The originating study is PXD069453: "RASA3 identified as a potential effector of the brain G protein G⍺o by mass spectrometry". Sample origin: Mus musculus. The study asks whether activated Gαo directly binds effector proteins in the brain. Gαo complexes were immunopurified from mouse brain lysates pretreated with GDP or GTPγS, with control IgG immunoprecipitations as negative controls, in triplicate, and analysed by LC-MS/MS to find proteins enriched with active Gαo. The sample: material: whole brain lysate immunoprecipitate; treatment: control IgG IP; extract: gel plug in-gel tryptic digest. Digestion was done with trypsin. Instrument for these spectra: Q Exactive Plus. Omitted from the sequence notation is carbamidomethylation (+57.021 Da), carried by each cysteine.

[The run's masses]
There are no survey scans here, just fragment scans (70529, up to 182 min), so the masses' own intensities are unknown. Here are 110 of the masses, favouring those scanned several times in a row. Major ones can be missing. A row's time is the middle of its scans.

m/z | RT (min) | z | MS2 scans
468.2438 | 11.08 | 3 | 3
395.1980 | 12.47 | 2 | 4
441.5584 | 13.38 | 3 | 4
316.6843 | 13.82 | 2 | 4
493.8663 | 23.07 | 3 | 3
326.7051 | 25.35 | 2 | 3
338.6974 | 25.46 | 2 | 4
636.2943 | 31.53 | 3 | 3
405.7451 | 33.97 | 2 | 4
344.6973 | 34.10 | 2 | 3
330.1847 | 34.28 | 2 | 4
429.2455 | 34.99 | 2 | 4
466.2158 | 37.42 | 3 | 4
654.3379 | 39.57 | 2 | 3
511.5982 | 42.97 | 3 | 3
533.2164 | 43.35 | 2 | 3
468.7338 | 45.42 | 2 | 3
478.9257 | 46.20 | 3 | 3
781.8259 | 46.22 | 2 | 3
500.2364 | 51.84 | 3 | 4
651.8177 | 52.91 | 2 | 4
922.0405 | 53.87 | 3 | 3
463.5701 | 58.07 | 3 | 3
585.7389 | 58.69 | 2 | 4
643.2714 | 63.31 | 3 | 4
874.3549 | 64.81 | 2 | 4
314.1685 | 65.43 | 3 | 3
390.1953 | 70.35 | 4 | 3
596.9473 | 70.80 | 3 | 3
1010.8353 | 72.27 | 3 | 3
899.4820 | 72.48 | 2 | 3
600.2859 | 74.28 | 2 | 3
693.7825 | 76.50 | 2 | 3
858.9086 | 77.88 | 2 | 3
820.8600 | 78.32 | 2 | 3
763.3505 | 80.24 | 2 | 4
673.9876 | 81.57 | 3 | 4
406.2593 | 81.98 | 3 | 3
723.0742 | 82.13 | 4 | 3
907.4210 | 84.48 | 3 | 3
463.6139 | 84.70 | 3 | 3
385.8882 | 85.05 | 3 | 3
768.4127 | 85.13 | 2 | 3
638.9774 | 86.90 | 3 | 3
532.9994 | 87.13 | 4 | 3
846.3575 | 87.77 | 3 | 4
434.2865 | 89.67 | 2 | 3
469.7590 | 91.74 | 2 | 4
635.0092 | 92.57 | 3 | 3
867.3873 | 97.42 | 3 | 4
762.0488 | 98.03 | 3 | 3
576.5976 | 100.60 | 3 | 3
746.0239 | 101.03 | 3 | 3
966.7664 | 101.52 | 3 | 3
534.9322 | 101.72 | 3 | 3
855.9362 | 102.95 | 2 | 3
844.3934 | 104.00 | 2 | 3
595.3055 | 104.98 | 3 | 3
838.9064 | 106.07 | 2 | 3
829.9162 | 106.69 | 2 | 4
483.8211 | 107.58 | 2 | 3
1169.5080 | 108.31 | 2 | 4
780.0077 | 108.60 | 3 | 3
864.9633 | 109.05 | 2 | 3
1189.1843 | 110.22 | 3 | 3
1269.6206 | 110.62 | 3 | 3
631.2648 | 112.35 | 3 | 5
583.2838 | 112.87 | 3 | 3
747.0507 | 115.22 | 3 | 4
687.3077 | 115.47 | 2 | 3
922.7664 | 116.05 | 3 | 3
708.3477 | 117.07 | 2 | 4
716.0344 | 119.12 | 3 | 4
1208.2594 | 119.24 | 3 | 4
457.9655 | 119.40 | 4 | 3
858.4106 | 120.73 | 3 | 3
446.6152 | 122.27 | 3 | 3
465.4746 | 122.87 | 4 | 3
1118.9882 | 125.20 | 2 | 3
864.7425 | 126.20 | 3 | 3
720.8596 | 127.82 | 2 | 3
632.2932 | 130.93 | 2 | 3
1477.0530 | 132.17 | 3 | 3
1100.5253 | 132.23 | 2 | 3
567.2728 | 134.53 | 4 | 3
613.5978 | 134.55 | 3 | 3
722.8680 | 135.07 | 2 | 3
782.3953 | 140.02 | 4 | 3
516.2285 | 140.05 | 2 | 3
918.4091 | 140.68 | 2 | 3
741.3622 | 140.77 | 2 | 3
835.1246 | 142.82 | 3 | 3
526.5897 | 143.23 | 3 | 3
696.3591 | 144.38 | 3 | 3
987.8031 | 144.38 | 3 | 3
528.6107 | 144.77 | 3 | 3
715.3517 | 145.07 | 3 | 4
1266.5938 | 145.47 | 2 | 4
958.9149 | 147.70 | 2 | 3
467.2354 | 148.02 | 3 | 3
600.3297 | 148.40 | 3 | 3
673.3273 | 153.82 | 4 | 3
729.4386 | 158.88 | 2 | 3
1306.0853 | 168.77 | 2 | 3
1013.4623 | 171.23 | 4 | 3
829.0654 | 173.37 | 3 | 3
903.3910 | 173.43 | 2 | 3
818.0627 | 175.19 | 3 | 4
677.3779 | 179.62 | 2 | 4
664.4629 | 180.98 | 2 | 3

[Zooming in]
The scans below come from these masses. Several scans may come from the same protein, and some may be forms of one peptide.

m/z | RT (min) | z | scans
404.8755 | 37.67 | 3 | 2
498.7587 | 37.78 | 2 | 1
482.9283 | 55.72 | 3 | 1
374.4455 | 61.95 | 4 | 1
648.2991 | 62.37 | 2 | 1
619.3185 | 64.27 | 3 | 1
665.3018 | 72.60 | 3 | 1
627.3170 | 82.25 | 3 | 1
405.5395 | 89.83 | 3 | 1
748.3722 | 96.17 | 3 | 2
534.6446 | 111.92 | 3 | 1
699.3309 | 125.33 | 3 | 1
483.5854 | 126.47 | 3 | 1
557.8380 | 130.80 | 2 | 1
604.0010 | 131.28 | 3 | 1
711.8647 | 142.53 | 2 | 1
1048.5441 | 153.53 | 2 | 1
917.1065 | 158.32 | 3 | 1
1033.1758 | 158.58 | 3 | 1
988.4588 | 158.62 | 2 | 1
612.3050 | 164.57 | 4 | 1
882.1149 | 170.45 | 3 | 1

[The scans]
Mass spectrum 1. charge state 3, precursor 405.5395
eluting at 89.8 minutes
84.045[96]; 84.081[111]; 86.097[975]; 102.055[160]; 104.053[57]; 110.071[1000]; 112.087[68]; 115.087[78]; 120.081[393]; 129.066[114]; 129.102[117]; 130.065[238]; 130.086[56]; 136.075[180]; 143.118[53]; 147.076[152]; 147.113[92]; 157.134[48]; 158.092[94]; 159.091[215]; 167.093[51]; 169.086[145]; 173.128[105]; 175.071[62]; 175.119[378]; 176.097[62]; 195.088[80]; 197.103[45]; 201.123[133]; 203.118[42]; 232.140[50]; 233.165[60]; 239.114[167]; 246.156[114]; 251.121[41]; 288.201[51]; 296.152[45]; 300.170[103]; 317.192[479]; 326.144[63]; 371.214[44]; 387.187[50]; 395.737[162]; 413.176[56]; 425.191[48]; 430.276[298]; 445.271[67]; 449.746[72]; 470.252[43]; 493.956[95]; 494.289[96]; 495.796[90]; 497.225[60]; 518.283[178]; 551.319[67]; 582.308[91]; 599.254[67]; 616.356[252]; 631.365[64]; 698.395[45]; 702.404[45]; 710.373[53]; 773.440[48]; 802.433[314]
Assigned peaks:
175.119 y1 +R
246.156 y2 +A
317.192 y3 +A
430.276 y4 +L
616.356 y5 +W
802.433 y6 +W
470.252 y7++ +H
175.071 b2 +SS
413.176 b4 +TH
599.254 b5 +W
158.092 y1-NH3
147.076 a2
239.114 internal TH
300.170 internal WL
326.144 internal STH
425.191 internal THW
86.097 Imm-L/I
110.071 Imm-H
112.087 Imm-R-NH3
159.091 Imm-W
ID: SSTHWWLAAR (0.99)

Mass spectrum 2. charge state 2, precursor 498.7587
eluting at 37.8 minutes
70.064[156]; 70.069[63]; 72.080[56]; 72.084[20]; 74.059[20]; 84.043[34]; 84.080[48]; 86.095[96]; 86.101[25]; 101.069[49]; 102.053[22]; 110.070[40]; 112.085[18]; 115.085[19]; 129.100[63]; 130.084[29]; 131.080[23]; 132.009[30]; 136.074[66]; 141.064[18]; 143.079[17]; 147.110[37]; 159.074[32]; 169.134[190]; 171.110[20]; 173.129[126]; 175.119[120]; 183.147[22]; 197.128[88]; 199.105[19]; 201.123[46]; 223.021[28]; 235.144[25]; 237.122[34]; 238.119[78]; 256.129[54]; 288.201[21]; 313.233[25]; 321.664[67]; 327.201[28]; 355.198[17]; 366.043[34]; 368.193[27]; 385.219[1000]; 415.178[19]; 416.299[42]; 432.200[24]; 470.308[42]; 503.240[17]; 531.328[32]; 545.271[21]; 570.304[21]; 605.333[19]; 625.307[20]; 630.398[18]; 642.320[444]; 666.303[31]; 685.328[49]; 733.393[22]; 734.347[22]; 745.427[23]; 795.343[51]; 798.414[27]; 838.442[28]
Assigned peaks:
175.119 y1 +R
545.271 y5
642.320 y6 +P
321.664 y6++
838.442 y8 +PV
159.074 b2 +AS
256.129 b3 +P
355.198 b4 +V
141.064 b2-H2O
238.119 b3-H2O
131.080 a2
327.201 a4
70.064 Imm-P
72.080 Imm-V
74.059 Imm-T
ID: ASPVPGTPDR (0.99)

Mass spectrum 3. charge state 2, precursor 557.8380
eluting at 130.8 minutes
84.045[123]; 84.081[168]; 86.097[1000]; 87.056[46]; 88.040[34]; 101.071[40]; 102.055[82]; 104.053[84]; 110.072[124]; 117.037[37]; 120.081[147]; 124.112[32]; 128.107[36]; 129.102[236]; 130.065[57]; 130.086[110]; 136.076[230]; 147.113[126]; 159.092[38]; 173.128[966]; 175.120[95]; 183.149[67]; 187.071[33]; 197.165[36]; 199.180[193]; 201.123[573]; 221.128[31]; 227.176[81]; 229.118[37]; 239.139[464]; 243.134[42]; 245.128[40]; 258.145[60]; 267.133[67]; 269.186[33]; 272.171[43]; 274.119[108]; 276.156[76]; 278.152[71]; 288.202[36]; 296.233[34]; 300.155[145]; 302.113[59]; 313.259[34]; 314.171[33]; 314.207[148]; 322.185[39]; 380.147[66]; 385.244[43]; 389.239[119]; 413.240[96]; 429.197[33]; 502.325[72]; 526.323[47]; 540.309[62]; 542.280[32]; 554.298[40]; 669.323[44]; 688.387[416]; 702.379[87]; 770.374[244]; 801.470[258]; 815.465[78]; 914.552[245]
Assigned peaks:
147.113 y1 +K
276.156 y2 +E
389.239 y3 +L
502.325 y4 +I
688.387 y6 +GE
801.470 y7 +I
914.552 y8 +L
201.123 b2 +SI
314.207 b3 +L
129.102 y1-H2O
130.086 y1-NH3
258.145 y2-H2O
173.128 a2
187.071 internal GE
199.180 internal IL-CO
227.176 internal IL
243.134 internal EI
300.155 internal IGE
413.240 internal LIGE
84.045 Imm-E-H2O
84.081 Imm-K-NH3
86.097 Imm-L/I
102.055 Imm-E
ID: SILIGEILEK (0.99)

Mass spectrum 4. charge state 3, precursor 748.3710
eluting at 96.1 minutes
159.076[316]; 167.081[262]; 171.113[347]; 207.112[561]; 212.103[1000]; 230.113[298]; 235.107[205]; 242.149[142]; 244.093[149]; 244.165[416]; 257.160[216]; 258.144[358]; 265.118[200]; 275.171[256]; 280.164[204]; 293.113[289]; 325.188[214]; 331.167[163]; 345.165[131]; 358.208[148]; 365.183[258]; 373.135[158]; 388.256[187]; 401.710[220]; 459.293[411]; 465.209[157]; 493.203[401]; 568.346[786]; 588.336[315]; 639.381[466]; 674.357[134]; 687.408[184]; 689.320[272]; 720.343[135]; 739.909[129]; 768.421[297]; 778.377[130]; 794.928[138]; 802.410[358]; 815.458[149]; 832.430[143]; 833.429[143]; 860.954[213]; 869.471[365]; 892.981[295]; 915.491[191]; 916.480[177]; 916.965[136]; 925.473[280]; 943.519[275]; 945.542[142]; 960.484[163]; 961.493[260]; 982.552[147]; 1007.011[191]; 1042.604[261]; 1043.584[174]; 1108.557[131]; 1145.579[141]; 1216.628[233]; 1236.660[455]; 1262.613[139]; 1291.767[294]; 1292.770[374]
Assigned peaks: -
ID: no reliable match

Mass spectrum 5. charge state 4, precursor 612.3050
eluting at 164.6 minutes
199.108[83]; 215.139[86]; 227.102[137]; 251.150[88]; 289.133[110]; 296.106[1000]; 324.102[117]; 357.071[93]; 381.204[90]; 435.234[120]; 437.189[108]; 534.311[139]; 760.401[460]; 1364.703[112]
Assigned peaks:
435.234 y3 +CKK
534.311 y4 +V
760.401 y6 +PE
324.102 b2 +CY
437.189 b3 +L
296.106 a2
199.108 internal PE-CO
215.139 internal LT
227.102 internal PE
251.150 internal LH
289.133 internal CK
ID: CYLEELLHILTDADPEVCKK (0.90)

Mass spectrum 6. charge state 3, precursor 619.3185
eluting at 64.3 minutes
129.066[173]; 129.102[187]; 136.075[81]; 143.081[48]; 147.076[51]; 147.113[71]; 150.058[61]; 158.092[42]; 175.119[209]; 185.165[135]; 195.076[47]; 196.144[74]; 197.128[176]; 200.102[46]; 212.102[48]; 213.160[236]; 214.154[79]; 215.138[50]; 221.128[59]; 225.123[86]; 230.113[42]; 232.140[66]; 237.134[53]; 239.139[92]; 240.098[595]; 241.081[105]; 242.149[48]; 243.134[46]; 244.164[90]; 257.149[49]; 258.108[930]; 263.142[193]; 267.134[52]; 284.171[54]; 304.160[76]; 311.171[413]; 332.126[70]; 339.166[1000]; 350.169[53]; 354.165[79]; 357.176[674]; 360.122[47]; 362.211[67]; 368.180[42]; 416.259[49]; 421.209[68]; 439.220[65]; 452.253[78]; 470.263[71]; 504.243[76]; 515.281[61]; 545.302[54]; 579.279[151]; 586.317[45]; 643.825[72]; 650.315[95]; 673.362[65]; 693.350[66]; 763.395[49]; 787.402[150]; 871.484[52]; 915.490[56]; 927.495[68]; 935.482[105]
Assigned peaks:
175.119 y1 +R
416.259 y3 +LQ
545.302 y4 +E
673.362 y5 +Q
787.402 y6 +N
915.490 y7 +K
242.149 b2 +QL
158.092 y1-NH3
225.123 b2-NH3
354.165 b3-NH3
214.154 a2
ID: QLEAQLEEKNQELQR (0.90)

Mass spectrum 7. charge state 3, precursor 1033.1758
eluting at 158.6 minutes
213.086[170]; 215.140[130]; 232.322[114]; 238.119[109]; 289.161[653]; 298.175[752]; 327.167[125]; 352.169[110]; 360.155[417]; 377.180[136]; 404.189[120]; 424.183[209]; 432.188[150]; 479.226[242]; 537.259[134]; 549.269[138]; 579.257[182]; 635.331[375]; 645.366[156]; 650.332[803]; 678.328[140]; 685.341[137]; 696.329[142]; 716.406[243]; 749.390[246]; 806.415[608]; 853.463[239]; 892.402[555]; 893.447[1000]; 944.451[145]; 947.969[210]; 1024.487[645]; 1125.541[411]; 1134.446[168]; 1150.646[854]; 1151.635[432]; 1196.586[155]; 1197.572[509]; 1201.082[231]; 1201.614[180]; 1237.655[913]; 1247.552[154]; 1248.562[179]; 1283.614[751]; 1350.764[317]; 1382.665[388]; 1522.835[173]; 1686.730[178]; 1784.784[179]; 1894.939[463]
Assigned peaks:
645.366 y6
716.406 y7 +A
853.463 y8 +H
1150.646 y11 +PSL
1237.655 y12 +S
1350.764 y13 +I
1522.835 y15 +TA
1894.939 y18 +PCD
947.969 y18++
1201.082 y22++
549.269 b6
696.329 b7 +F
327.167 b4-H2O
678.328 b7-H2O
298.175 internal ISP
360.155 internal FPD
ID: VTGSFGFPDFFPCDTAISPSLHAAAQISR isolated at M+1 (0.90)

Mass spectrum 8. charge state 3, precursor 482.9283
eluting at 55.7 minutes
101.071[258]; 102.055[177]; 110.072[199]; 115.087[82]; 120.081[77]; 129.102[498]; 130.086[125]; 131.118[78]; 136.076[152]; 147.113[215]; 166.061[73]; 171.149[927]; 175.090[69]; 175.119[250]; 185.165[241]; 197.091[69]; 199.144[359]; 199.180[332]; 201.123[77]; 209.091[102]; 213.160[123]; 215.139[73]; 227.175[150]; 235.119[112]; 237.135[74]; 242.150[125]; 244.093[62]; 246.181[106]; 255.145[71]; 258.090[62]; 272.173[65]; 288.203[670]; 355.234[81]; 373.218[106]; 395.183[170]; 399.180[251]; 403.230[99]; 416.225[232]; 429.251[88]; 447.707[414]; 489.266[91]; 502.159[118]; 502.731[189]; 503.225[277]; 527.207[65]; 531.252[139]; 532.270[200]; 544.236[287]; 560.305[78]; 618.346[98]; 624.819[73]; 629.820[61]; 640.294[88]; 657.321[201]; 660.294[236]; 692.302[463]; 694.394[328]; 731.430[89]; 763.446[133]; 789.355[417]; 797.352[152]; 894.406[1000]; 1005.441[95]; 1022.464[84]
Assigned peaks:
175.119 y1 +R
272.173 y2 +P
416.225 y4 +GS
531.252 y5 +D
660.294 y6 +E
797.352 y7 +H
399.180 y7++
894.406 y8 +P
447.707 y8++
1022.464 y9 +Q
624.819 y11++ +II
199.144 b2 +VV
255.145 y2-NH3
1005.441 y9-NH3
502.731 y9-H2O++
503.225 y9-NH3++
171.149 a2
185.165 internal VI-CO
199.180 internal II-CO
213.160 internal VI
227.175 internal II
235.119 internal PH
242.150 internal IQ
355.234 internal IIQ
101.071 Imm-Q
102.055 Imm-E
110.072 Imm-H
ID: VVIIQPHEDGSPR (0.99)

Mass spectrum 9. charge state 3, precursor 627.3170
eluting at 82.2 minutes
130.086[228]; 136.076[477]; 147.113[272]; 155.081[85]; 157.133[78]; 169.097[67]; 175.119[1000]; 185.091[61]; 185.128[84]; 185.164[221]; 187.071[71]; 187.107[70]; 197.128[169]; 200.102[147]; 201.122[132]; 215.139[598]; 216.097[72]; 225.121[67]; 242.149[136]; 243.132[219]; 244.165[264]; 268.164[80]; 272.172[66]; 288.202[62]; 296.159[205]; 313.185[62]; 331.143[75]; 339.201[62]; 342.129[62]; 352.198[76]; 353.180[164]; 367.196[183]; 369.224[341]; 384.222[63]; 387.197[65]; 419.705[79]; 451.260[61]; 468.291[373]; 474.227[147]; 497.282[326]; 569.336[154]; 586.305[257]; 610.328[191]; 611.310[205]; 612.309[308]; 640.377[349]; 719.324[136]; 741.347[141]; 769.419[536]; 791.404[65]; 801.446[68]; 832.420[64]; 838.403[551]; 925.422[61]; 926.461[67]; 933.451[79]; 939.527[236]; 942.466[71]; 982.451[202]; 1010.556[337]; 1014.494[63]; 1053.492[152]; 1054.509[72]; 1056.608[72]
Assigned peaks:
175.119 y1 +R
272.172 y2 +P
369.224 y3 +P
497.282 y5 +GA
612.309 y6 +D
741.347 y7 +E
838.403 y8 +P
419.705 y8++
982.451 y10 +GS
1053.492 y11 +A
331.143 b3 +MAQ
586.305 b6 +ALA
352.198 y3-NH3
216.097 internal AGS
313.185 internal QAL
342.129 internal PED
384.222 internal AQAL
ID: MAQALALQAGSPEDGAPPR (0.99)

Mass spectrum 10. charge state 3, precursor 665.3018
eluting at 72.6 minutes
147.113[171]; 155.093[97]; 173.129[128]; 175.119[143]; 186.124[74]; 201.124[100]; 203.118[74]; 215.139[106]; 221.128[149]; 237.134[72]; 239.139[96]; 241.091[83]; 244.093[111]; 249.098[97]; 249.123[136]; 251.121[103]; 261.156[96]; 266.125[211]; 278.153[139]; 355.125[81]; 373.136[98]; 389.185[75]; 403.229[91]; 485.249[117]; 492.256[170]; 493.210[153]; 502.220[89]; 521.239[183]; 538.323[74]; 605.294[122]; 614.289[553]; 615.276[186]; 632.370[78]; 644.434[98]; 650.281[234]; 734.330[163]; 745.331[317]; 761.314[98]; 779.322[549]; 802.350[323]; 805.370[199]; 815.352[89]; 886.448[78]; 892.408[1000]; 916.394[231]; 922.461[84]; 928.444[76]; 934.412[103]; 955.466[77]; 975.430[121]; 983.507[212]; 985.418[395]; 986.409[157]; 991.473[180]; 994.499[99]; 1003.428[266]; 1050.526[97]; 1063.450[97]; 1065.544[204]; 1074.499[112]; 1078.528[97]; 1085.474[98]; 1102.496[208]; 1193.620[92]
Assigned peaks:
147.113 y1 +K
278.153 y2 +M
521.239 y4 +NE
650.281 y5 +E
779.322 y6 +E
892.408 y7 +I
991.473 y8 +V
485.249 b4
614.289 b5 +E
745.331 b6 +M
802.350 b7 +G
916.394 b8 +N
1003.428 b9 +S
502.220 b9++
1102.496 b10 +V
389.185 y3-H2O
761.314 y6-H2O
985.418 b9-H2O
493.210 b9-H2O++
1085.474 b10-NH3
975.430 a9
1074.499 a10
244.093 internal EN
355.125 internal EEN-H2O
373.136 internal EEN
ID: NRDVEMGNSVIEENEMK (0.99)

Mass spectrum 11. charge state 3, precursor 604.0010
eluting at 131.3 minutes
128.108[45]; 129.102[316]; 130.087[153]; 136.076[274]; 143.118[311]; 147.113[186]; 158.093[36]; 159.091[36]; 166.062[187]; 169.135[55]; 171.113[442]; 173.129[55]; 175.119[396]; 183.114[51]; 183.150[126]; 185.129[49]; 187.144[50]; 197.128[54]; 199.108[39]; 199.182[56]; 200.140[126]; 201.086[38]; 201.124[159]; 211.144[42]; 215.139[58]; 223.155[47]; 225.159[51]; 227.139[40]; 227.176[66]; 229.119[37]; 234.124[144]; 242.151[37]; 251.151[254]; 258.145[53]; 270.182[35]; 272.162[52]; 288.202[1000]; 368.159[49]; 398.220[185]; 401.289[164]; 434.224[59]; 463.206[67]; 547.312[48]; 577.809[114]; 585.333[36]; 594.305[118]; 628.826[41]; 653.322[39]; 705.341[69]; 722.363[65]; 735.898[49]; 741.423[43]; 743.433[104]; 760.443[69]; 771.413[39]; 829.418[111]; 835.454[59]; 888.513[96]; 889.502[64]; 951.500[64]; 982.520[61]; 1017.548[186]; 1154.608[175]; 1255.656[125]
Assigned peaks:
175.119 y1 +R
288.202 y2 +L
401.289 y3 +L
760.443 y6 +MID
888.513 y7 +Q
1017.548 y8 +E
1154.608 y9 +H
577.809 y9++
1255.656 y10 +T
171.113 b2 +VA
270.182 b3 +V
158.093 y1-NH3
143.118 a2
187.144 internal TL-CO
197.128 internal TL-H2O
199.182 internal LL-CO
201.124 internal ID-CO
215.139 internal TL
227.176 internal LL
229.119 internal ID
242.151 internal AVA
272.162 internal VAT
368.159 internal THE
ID: VAVATLTHEQMIDLLR (0.99)
Probable co-eluting peptide: AKLDENSAFLQFNWK/3 at m/z 604.31, with y1 147.113, b2 200.140, y4 594.305, y5 722.363, y6 835.454, y7 982.520

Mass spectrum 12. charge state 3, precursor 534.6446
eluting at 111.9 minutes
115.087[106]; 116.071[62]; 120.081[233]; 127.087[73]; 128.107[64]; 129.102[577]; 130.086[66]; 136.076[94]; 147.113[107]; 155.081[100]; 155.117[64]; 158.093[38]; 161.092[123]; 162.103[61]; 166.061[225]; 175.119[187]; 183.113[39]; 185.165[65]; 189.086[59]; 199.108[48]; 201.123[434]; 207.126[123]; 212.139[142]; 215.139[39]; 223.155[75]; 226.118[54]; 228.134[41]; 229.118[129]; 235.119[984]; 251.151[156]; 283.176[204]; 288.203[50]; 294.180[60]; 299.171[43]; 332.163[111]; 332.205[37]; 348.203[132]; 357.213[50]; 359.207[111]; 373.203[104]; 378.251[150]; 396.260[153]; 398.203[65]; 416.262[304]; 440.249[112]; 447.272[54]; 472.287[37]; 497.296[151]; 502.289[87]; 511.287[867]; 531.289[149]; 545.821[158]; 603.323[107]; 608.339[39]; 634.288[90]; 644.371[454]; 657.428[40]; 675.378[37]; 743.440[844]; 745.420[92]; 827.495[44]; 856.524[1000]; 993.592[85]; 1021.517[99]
Assigned peaks: -
ID: unidentified

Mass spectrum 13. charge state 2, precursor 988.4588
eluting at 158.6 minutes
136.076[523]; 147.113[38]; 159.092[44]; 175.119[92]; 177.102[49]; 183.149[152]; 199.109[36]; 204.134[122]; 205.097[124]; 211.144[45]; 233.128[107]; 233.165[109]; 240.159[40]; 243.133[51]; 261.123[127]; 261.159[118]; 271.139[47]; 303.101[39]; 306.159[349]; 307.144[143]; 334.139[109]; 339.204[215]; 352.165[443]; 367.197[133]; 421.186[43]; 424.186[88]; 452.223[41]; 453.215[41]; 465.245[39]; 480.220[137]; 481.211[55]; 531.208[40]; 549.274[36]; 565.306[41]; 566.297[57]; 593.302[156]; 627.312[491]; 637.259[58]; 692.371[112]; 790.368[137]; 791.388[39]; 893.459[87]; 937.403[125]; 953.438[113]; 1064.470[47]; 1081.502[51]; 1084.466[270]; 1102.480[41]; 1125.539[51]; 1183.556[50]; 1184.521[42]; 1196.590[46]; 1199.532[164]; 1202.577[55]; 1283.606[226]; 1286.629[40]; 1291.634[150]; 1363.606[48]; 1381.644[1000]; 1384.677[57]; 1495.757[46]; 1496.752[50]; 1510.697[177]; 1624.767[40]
Assigned peaks:
175.119 y1 +R
306.159 y2 +M
421.186 y3 +D
637.259 y5 +TD
937.403 y8 +SNV
1084.466 y9 +F
1381.644 y12 +PTV
1510.697 y13 +E
205.097 b2 +GF
352.165 b3 +F
465.245 b4 +I
177.102 a2
ID: GFFIEPTVFSNVTDDMR isolated at M+1 (0.60)

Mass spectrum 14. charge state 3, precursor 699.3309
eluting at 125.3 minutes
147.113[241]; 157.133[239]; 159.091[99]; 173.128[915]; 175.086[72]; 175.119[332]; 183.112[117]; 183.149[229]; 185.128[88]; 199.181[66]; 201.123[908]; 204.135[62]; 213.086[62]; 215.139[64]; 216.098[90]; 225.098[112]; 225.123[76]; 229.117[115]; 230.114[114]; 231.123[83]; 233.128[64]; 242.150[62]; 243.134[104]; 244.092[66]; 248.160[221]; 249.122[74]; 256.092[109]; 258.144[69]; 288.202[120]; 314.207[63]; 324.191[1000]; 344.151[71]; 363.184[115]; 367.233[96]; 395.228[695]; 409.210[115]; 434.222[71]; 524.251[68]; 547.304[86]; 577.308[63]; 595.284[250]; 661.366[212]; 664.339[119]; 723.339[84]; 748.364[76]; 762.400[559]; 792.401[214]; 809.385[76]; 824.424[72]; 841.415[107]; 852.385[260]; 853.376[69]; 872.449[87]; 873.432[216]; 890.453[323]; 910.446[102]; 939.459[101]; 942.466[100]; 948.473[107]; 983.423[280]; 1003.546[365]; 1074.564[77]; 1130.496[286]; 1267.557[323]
Assigned peaks:
175.119 y1 +R
524.251 y4 +SFD
595.284 y5 +A
723.339 y6 +Q
852.385 y7 +E
983.423 y8 +M
1130.496 y9 +F
1267.557 y10 +H
201.123 b2 +SL
314.207 b3 +L
183.112 b2-H2O
948.473 b8-H2O
173.128 a2
ID: SLLEEEKHFMEQASFDR (0.99)

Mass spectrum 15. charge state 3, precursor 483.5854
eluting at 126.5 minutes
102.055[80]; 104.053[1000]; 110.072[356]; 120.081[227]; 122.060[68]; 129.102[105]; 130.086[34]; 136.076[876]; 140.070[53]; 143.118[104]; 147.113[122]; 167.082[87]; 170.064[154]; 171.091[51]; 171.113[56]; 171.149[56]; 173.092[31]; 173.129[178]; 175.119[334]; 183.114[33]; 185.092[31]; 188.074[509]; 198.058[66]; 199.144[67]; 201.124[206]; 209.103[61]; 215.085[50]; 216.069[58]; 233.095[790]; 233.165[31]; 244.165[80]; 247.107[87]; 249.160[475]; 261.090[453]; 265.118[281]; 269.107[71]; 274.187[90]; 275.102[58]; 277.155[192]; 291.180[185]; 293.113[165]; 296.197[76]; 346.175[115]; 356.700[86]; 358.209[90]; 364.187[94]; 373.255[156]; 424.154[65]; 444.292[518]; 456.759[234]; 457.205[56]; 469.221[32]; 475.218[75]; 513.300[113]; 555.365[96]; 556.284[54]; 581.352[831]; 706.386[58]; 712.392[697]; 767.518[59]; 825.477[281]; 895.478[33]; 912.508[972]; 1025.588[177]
Assigned peaks:
175.119 y1 +R
274.187 y2 +V
373.255 y3 +V
444.292 y4 +A
581.352 y5 +H
291.180 y5++
712.392 y6 +M
356.700 y6++
825.477 y7 +L
912.508 y8 +S
456.759 y8++
1025.588 y9 +L
513.300 y9++
261.090 b2 +ME
424.154 b3 +Y
895.478 y8-NH3
233.095 a2
143.118 internal AV-CO
171.113 internal AV
171.149 internal VV-CO
173.129 internal LS-CO
183.114 internal LS-H2O
199.144 internal VV
201.124 internal LS
209.103 internal HA
249.160 internal YL-CO
265.118 internal EY-CO
269.107 internal MH
275.102 internal EY-H2O
277.155 internal YL
293.113 internal EY
346.175 internal YLS-H2O
364.187 internal YLS
469.221 internal SLMH
102.055 Imm-E
104.053 Imm-M
110.072 Imm-H
136.076 Imm-Y
ID: MEYLSLMHAVVR (0.99)

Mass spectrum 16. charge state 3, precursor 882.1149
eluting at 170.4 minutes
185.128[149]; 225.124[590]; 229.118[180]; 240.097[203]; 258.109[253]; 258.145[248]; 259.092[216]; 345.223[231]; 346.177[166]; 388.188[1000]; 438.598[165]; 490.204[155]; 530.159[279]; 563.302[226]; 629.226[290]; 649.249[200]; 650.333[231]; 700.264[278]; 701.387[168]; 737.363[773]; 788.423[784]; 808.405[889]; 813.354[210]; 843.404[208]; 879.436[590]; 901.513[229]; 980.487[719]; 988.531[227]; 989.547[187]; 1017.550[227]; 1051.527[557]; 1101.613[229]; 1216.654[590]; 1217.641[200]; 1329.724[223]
Assigned peaks:
345.223 y3 +GLR
701.387 y6 +NLE
788.423 y7 +S
901.513 y8 +I
988.531 y9 +S
1101.613 y10 +L
1216.654 y11 +D
1329.724 y12 +I
185.128 b2 +AL
843.404 b7
ID: ALQQCELVQNMIDLSISNLEGLR (0.90)

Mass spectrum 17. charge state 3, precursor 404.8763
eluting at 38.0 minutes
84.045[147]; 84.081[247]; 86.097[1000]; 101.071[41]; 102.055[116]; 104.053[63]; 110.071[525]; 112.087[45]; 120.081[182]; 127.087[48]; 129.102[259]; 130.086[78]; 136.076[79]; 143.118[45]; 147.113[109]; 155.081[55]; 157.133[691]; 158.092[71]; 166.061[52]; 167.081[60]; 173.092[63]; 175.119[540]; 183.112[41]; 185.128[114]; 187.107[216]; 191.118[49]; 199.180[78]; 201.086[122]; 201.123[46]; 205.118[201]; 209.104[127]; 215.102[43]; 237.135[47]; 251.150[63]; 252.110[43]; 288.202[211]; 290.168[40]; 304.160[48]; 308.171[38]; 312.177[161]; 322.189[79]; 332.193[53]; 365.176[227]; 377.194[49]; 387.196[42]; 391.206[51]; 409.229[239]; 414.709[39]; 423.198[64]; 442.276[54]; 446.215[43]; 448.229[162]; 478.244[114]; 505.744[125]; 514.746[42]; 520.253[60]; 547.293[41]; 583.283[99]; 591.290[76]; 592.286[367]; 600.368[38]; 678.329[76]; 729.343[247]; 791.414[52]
Assigned peaks:
175.119 y1 +R
377.194 y3 +AM
478.244 y4 +T
592.286 y5 +N
729.343 y6 +H
365.176 y6++
414.709 y7++ +V
514.746 y9++ +EA
185.128 b2 +AI
158.092 y1-NH3
505.744 y9-H2O++
157.133 a2
155.081 internal TA-H2O
173.092 internal TA
201.086 internal EA
237.135 internal VH
252.110 internal HN
308.171 internal AVH
84.045 Imm-E-H2O
86.097 Imm-L/I
102.055 Imm-E
104.053 Imm-M
110.071 Imm-H
112.087 Imm-R-NH3
ID: AIEAVHNTAMR (0.99)

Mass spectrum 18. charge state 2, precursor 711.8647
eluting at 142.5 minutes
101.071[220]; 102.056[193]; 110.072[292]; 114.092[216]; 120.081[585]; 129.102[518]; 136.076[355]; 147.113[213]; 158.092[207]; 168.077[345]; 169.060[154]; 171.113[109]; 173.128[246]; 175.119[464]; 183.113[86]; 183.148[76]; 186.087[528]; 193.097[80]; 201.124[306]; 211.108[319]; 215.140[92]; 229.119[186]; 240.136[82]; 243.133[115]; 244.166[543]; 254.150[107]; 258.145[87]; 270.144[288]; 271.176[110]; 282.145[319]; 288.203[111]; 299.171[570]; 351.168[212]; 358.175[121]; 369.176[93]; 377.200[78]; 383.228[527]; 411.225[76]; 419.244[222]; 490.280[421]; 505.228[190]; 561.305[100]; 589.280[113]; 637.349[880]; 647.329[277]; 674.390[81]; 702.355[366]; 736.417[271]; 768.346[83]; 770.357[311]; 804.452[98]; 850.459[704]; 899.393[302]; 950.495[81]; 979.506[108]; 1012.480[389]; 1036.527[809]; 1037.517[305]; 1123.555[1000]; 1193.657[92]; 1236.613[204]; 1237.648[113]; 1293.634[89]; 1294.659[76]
Assigned peaks:
175.119 y1 +R
288.203 y2 +L
419.244 y3 +M
490.280 y4 +A
637.349 y5 +F
736.417 y6 +V
850.459 y7 +N
979.506 y8 +E
1036.527 y9 +G
1123.555 y10 +S
647.329 y12++ +GL
186.087 b2 +QG
299.171 b3 +L
168.077 b2-H2O
169.060 b2-NH3
282.145 b3-NH3
369.176 b4-NH3
768.346 b8-NH3
101.071 a1
158.092 a2
271.176 a3
702.355 precursor-H2O++
171.113 internal GL
173.128 internal LS-CO
183.113 internal LS-H2O
201.124 internal LS
240.136 internal GLS-H2O
258.145 internal GLS
102.056 Imm-E
120.081 Imm-F
ID: QGLSGENVFAMLR isolated at M+1 (0.99)

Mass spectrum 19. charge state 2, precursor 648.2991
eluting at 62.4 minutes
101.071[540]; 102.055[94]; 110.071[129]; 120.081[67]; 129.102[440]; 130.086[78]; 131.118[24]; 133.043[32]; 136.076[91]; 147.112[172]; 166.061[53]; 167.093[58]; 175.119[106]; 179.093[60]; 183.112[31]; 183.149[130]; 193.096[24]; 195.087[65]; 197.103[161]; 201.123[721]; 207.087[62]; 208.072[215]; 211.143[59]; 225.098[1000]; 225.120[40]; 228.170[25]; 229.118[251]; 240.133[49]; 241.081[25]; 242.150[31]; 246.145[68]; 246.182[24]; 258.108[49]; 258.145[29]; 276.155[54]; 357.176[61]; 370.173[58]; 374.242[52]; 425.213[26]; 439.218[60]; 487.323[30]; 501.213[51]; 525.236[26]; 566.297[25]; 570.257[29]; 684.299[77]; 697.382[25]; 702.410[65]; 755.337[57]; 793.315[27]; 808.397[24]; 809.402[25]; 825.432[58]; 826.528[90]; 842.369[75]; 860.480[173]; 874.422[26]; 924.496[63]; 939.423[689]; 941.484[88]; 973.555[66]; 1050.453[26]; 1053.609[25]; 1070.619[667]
Assigned peaks:
147.112 y1 +K
276.155 y2 +E
439.218 y3 +Y
570.257 y4 +M
684.299 y5 +N
755.337 y6 +A
842.369 y7 +S
939.423 y8 +P
229.118 b2 +DL
357.176 b3 +Q
129.102 y1-H2O
130.086 y1-NH3
258.145 y2-H2O
1050.453 y9-NH3
525.236 y9-H2O++
201.123 a2
370.173 internal PSAN
501.213 internal PSANM
101.071 Imm-Q
102.055 Imm-E
136.076 Imm-Y
ID: DLQPSANMYEK (0.99)

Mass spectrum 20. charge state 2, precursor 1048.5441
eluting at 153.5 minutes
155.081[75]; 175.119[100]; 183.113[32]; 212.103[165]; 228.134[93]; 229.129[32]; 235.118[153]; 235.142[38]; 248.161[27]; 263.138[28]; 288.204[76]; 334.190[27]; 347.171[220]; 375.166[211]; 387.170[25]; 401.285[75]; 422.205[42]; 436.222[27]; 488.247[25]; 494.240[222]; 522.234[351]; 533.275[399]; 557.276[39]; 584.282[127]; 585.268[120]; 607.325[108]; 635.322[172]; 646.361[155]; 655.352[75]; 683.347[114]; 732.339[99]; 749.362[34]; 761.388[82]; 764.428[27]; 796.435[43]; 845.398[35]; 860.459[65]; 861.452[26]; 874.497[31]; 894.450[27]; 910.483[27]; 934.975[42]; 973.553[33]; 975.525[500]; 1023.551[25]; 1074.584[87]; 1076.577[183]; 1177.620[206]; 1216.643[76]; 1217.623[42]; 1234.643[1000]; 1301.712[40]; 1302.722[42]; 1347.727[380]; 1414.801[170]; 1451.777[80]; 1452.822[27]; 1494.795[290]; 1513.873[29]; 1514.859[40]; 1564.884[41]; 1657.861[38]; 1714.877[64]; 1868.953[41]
Assigned peaks:
175.119 y1 +R
288.204 y2 +I
401.285 y3 +L
764.428 y6 +SFE
975.525 y8 +PN
1076.577 y9 +T
1177.620 y10 +T
1234.643 y11 +G
1347.727 y12 +I
1494.795 y13 +F
1657.861 y14 +Y
1714.877 y15 +G
1868.953 y17 +PG
934.975 y17++
228.134 b2 +LN
749.362 b7
860.459 y7-H2O
861.452 y7-NH3
1217.623 y11-NH3
422.205 b5-NH3
584.282 b6-H2O
585.268 b6-NH3
732.339 b7-NH3
155.081 internal PG
212.103 internal NP
375.166 internal PGGY
522.234 internal PGGYF
635.322 internal PGGYFI
ID: LNPGGYFIGTTPNSFELIR (0.99)

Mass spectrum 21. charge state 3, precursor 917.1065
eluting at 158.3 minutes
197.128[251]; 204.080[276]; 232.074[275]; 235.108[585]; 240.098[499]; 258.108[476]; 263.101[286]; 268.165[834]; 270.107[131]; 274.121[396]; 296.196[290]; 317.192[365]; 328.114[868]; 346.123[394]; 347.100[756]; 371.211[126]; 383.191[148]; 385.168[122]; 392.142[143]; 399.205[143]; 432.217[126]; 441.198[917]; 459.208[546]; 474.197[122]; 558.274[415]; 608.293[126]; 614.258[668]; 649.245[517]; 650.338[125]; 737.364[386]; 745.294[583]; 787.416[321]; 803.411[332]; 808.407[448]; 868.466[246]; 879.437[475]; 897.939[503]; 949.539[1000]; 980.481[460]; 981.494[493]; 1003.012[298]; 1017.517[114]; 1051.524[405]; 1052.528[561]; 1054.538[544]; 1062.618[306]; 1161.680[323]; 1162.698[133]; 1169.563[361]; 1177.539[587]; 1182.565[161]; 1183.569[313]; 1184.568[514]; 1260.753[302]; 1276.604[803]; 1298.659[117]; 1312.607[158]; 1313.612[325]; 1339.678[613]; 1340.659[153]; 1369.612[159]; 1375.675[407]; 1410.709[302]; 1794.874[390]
Assigned peaks:
317.192 y3 +AAR
432.217 y4 +D
868.466 y8
1054.538 y9 +W
1169.563 y10 +D
1339.678 y12 +GL
1410.709 y13 +A
1794.874 y17
897.939 y17++
1003.012 y19++ +PL
232.074 b2 +CA
347.100 b3 +D
614.258 b6 +PGL
745.294 b7 +M
204.080 a2
258.108 internal DAA
268.165 internal PGL
270.107 internal DPG
383.191 internal DPGL
385.168 internal PDTA
399.205 internal PGLM
ID: CADPGLMPLPDTAAGLDWSHLVDAAR (0.90)

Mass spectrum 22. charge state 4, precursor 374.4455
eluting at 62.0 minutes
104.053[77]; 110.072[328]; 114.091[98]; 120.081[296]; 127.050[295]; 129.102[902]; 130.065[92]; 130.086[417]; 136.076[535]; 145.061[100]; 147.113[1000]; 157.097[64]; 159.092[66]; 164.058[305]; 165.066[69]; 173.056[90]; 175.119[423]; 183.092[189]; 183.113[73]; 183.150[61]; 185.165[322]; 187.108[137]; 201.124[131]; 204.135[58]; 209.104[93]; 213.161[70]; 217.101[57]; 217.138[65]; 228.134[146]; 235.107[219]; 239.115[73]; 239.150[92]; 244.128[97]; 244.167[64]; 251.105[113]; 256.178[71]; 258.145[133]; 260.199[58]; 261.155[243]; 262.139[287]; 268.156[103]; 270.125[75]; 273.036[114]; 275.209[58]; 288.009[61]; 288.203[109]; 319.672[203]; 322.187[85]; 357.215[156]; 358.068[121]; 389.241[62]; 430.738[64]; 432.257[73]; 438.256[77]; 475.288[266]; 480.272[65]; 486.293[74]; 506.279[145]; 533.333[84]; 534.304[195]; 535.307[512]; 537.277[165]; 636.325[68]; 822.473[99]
Assigned peaks:
147.113 y1 +K
275.209 y2 +K
822.473 y7
480.272 y8++ +H
157.097 b2 +VG
130.086 y1-NH3
129.102 a2
244.128 a3
110.072 Imm-H
136.076 Imm-Y
ID: VGDYTHAAEYLKK (0.90)

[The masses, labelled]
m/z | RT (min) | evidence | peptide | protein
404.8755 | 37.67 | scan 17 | AIEAVHNTAMR | Nckipsd
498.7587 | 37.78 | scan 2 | ASPVPGTPDR | Sipa1l2
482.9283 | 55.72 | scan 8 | VVIIQPHEDGSPR | Sipa1l2
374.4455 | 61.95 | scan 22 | VGDYTHAAEYLKK | Rnmt
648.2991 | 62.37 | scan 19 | DLQPSANMYEK | Mtus2
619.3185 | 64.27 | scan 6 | QLEAQLEEKNQELQR | Ppfia3
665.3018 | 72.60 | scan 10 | NRDVEMGNSVIEENEMK | Slc1a3
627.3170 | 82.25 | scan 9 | MAQALALQAGSPEDGAPPR | Ppfia3
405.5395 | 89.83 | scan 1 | SSTHWWLAAR | Nckipsd
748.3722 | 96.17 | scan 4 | unassigned | -
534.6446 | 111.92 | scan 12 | unassigned | -
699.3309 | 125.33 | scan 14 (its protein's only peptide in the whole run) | SLLEEEKHFMEQASFDR | Nwd2 (rests on one peptide)
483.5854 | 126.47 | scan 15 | MEYLSLMHAVVR | Nckipsd
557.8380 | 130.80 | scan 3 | SILIGEILEK | Rnmt
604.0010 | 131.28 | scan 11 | VAVATLTHEQMIDLLR | Sipa1l2
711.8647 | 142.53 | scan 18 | QGLSGENVFAMLR isolated at M+1 | Sipa1l2
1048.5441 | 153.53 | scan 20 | LNPGGYFIGTTPNSFELIR | Rnmt
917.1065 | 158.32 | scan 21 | CADPGLMPLPDTAAGLDWSHLVDAAR | Sipa1l2
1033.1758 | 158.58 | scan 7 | VTGSFGFPDFFPCDTAISPSLHAAAQISR isolated at M+1 | Sipa1l2
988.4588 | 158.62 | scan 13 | GFFIEPTVFSNVTDDMR isolated at M+1 (uncertain) | Aldh1a2, if the peptide is right
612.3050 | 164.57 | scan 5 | CYLEELLHILTDADPEVCKK | Nckipsd
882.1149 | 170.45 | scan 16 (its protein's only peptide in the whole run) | ALQQCELVQNMIDLSISNLEGLR | Ksr2 (rests on one peptide)

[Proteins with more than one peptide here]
- Scans 1, 5, 15 and 17: 4 peptides of NCK-interacting protein with SH3 domain (Nckipsd, Q9ESJ4). These scans cover residues 30-39, 70-80, 404-423 and 650-661 of its 714 residues.
- Scans 2, 7, 8, 11, 18 and 21: 6 peptides of Signal-induced proliferation-associated 1-like protein 2 (Sipa1l2, Q80TE4). These scans cover residues 202-214, 225-253, 998-1013, 1020-1032, 1081-1090 and 1559-1584 of its 1722 residues.
- Scans 3, 20 and 22: 3 peptides of mRNA cap guanine-N(7) methyltransferase (Rnmt, Q9D0L8). These scans cover residues 170-179, 297-315 and 423-435 of its 465 residues.
- Scans 6 and 9: 2 peptides of Liprin-alpha-3 (Ppfia3, P60469). These scans cover residues 401-415 and 727-745 of its 1194 residues.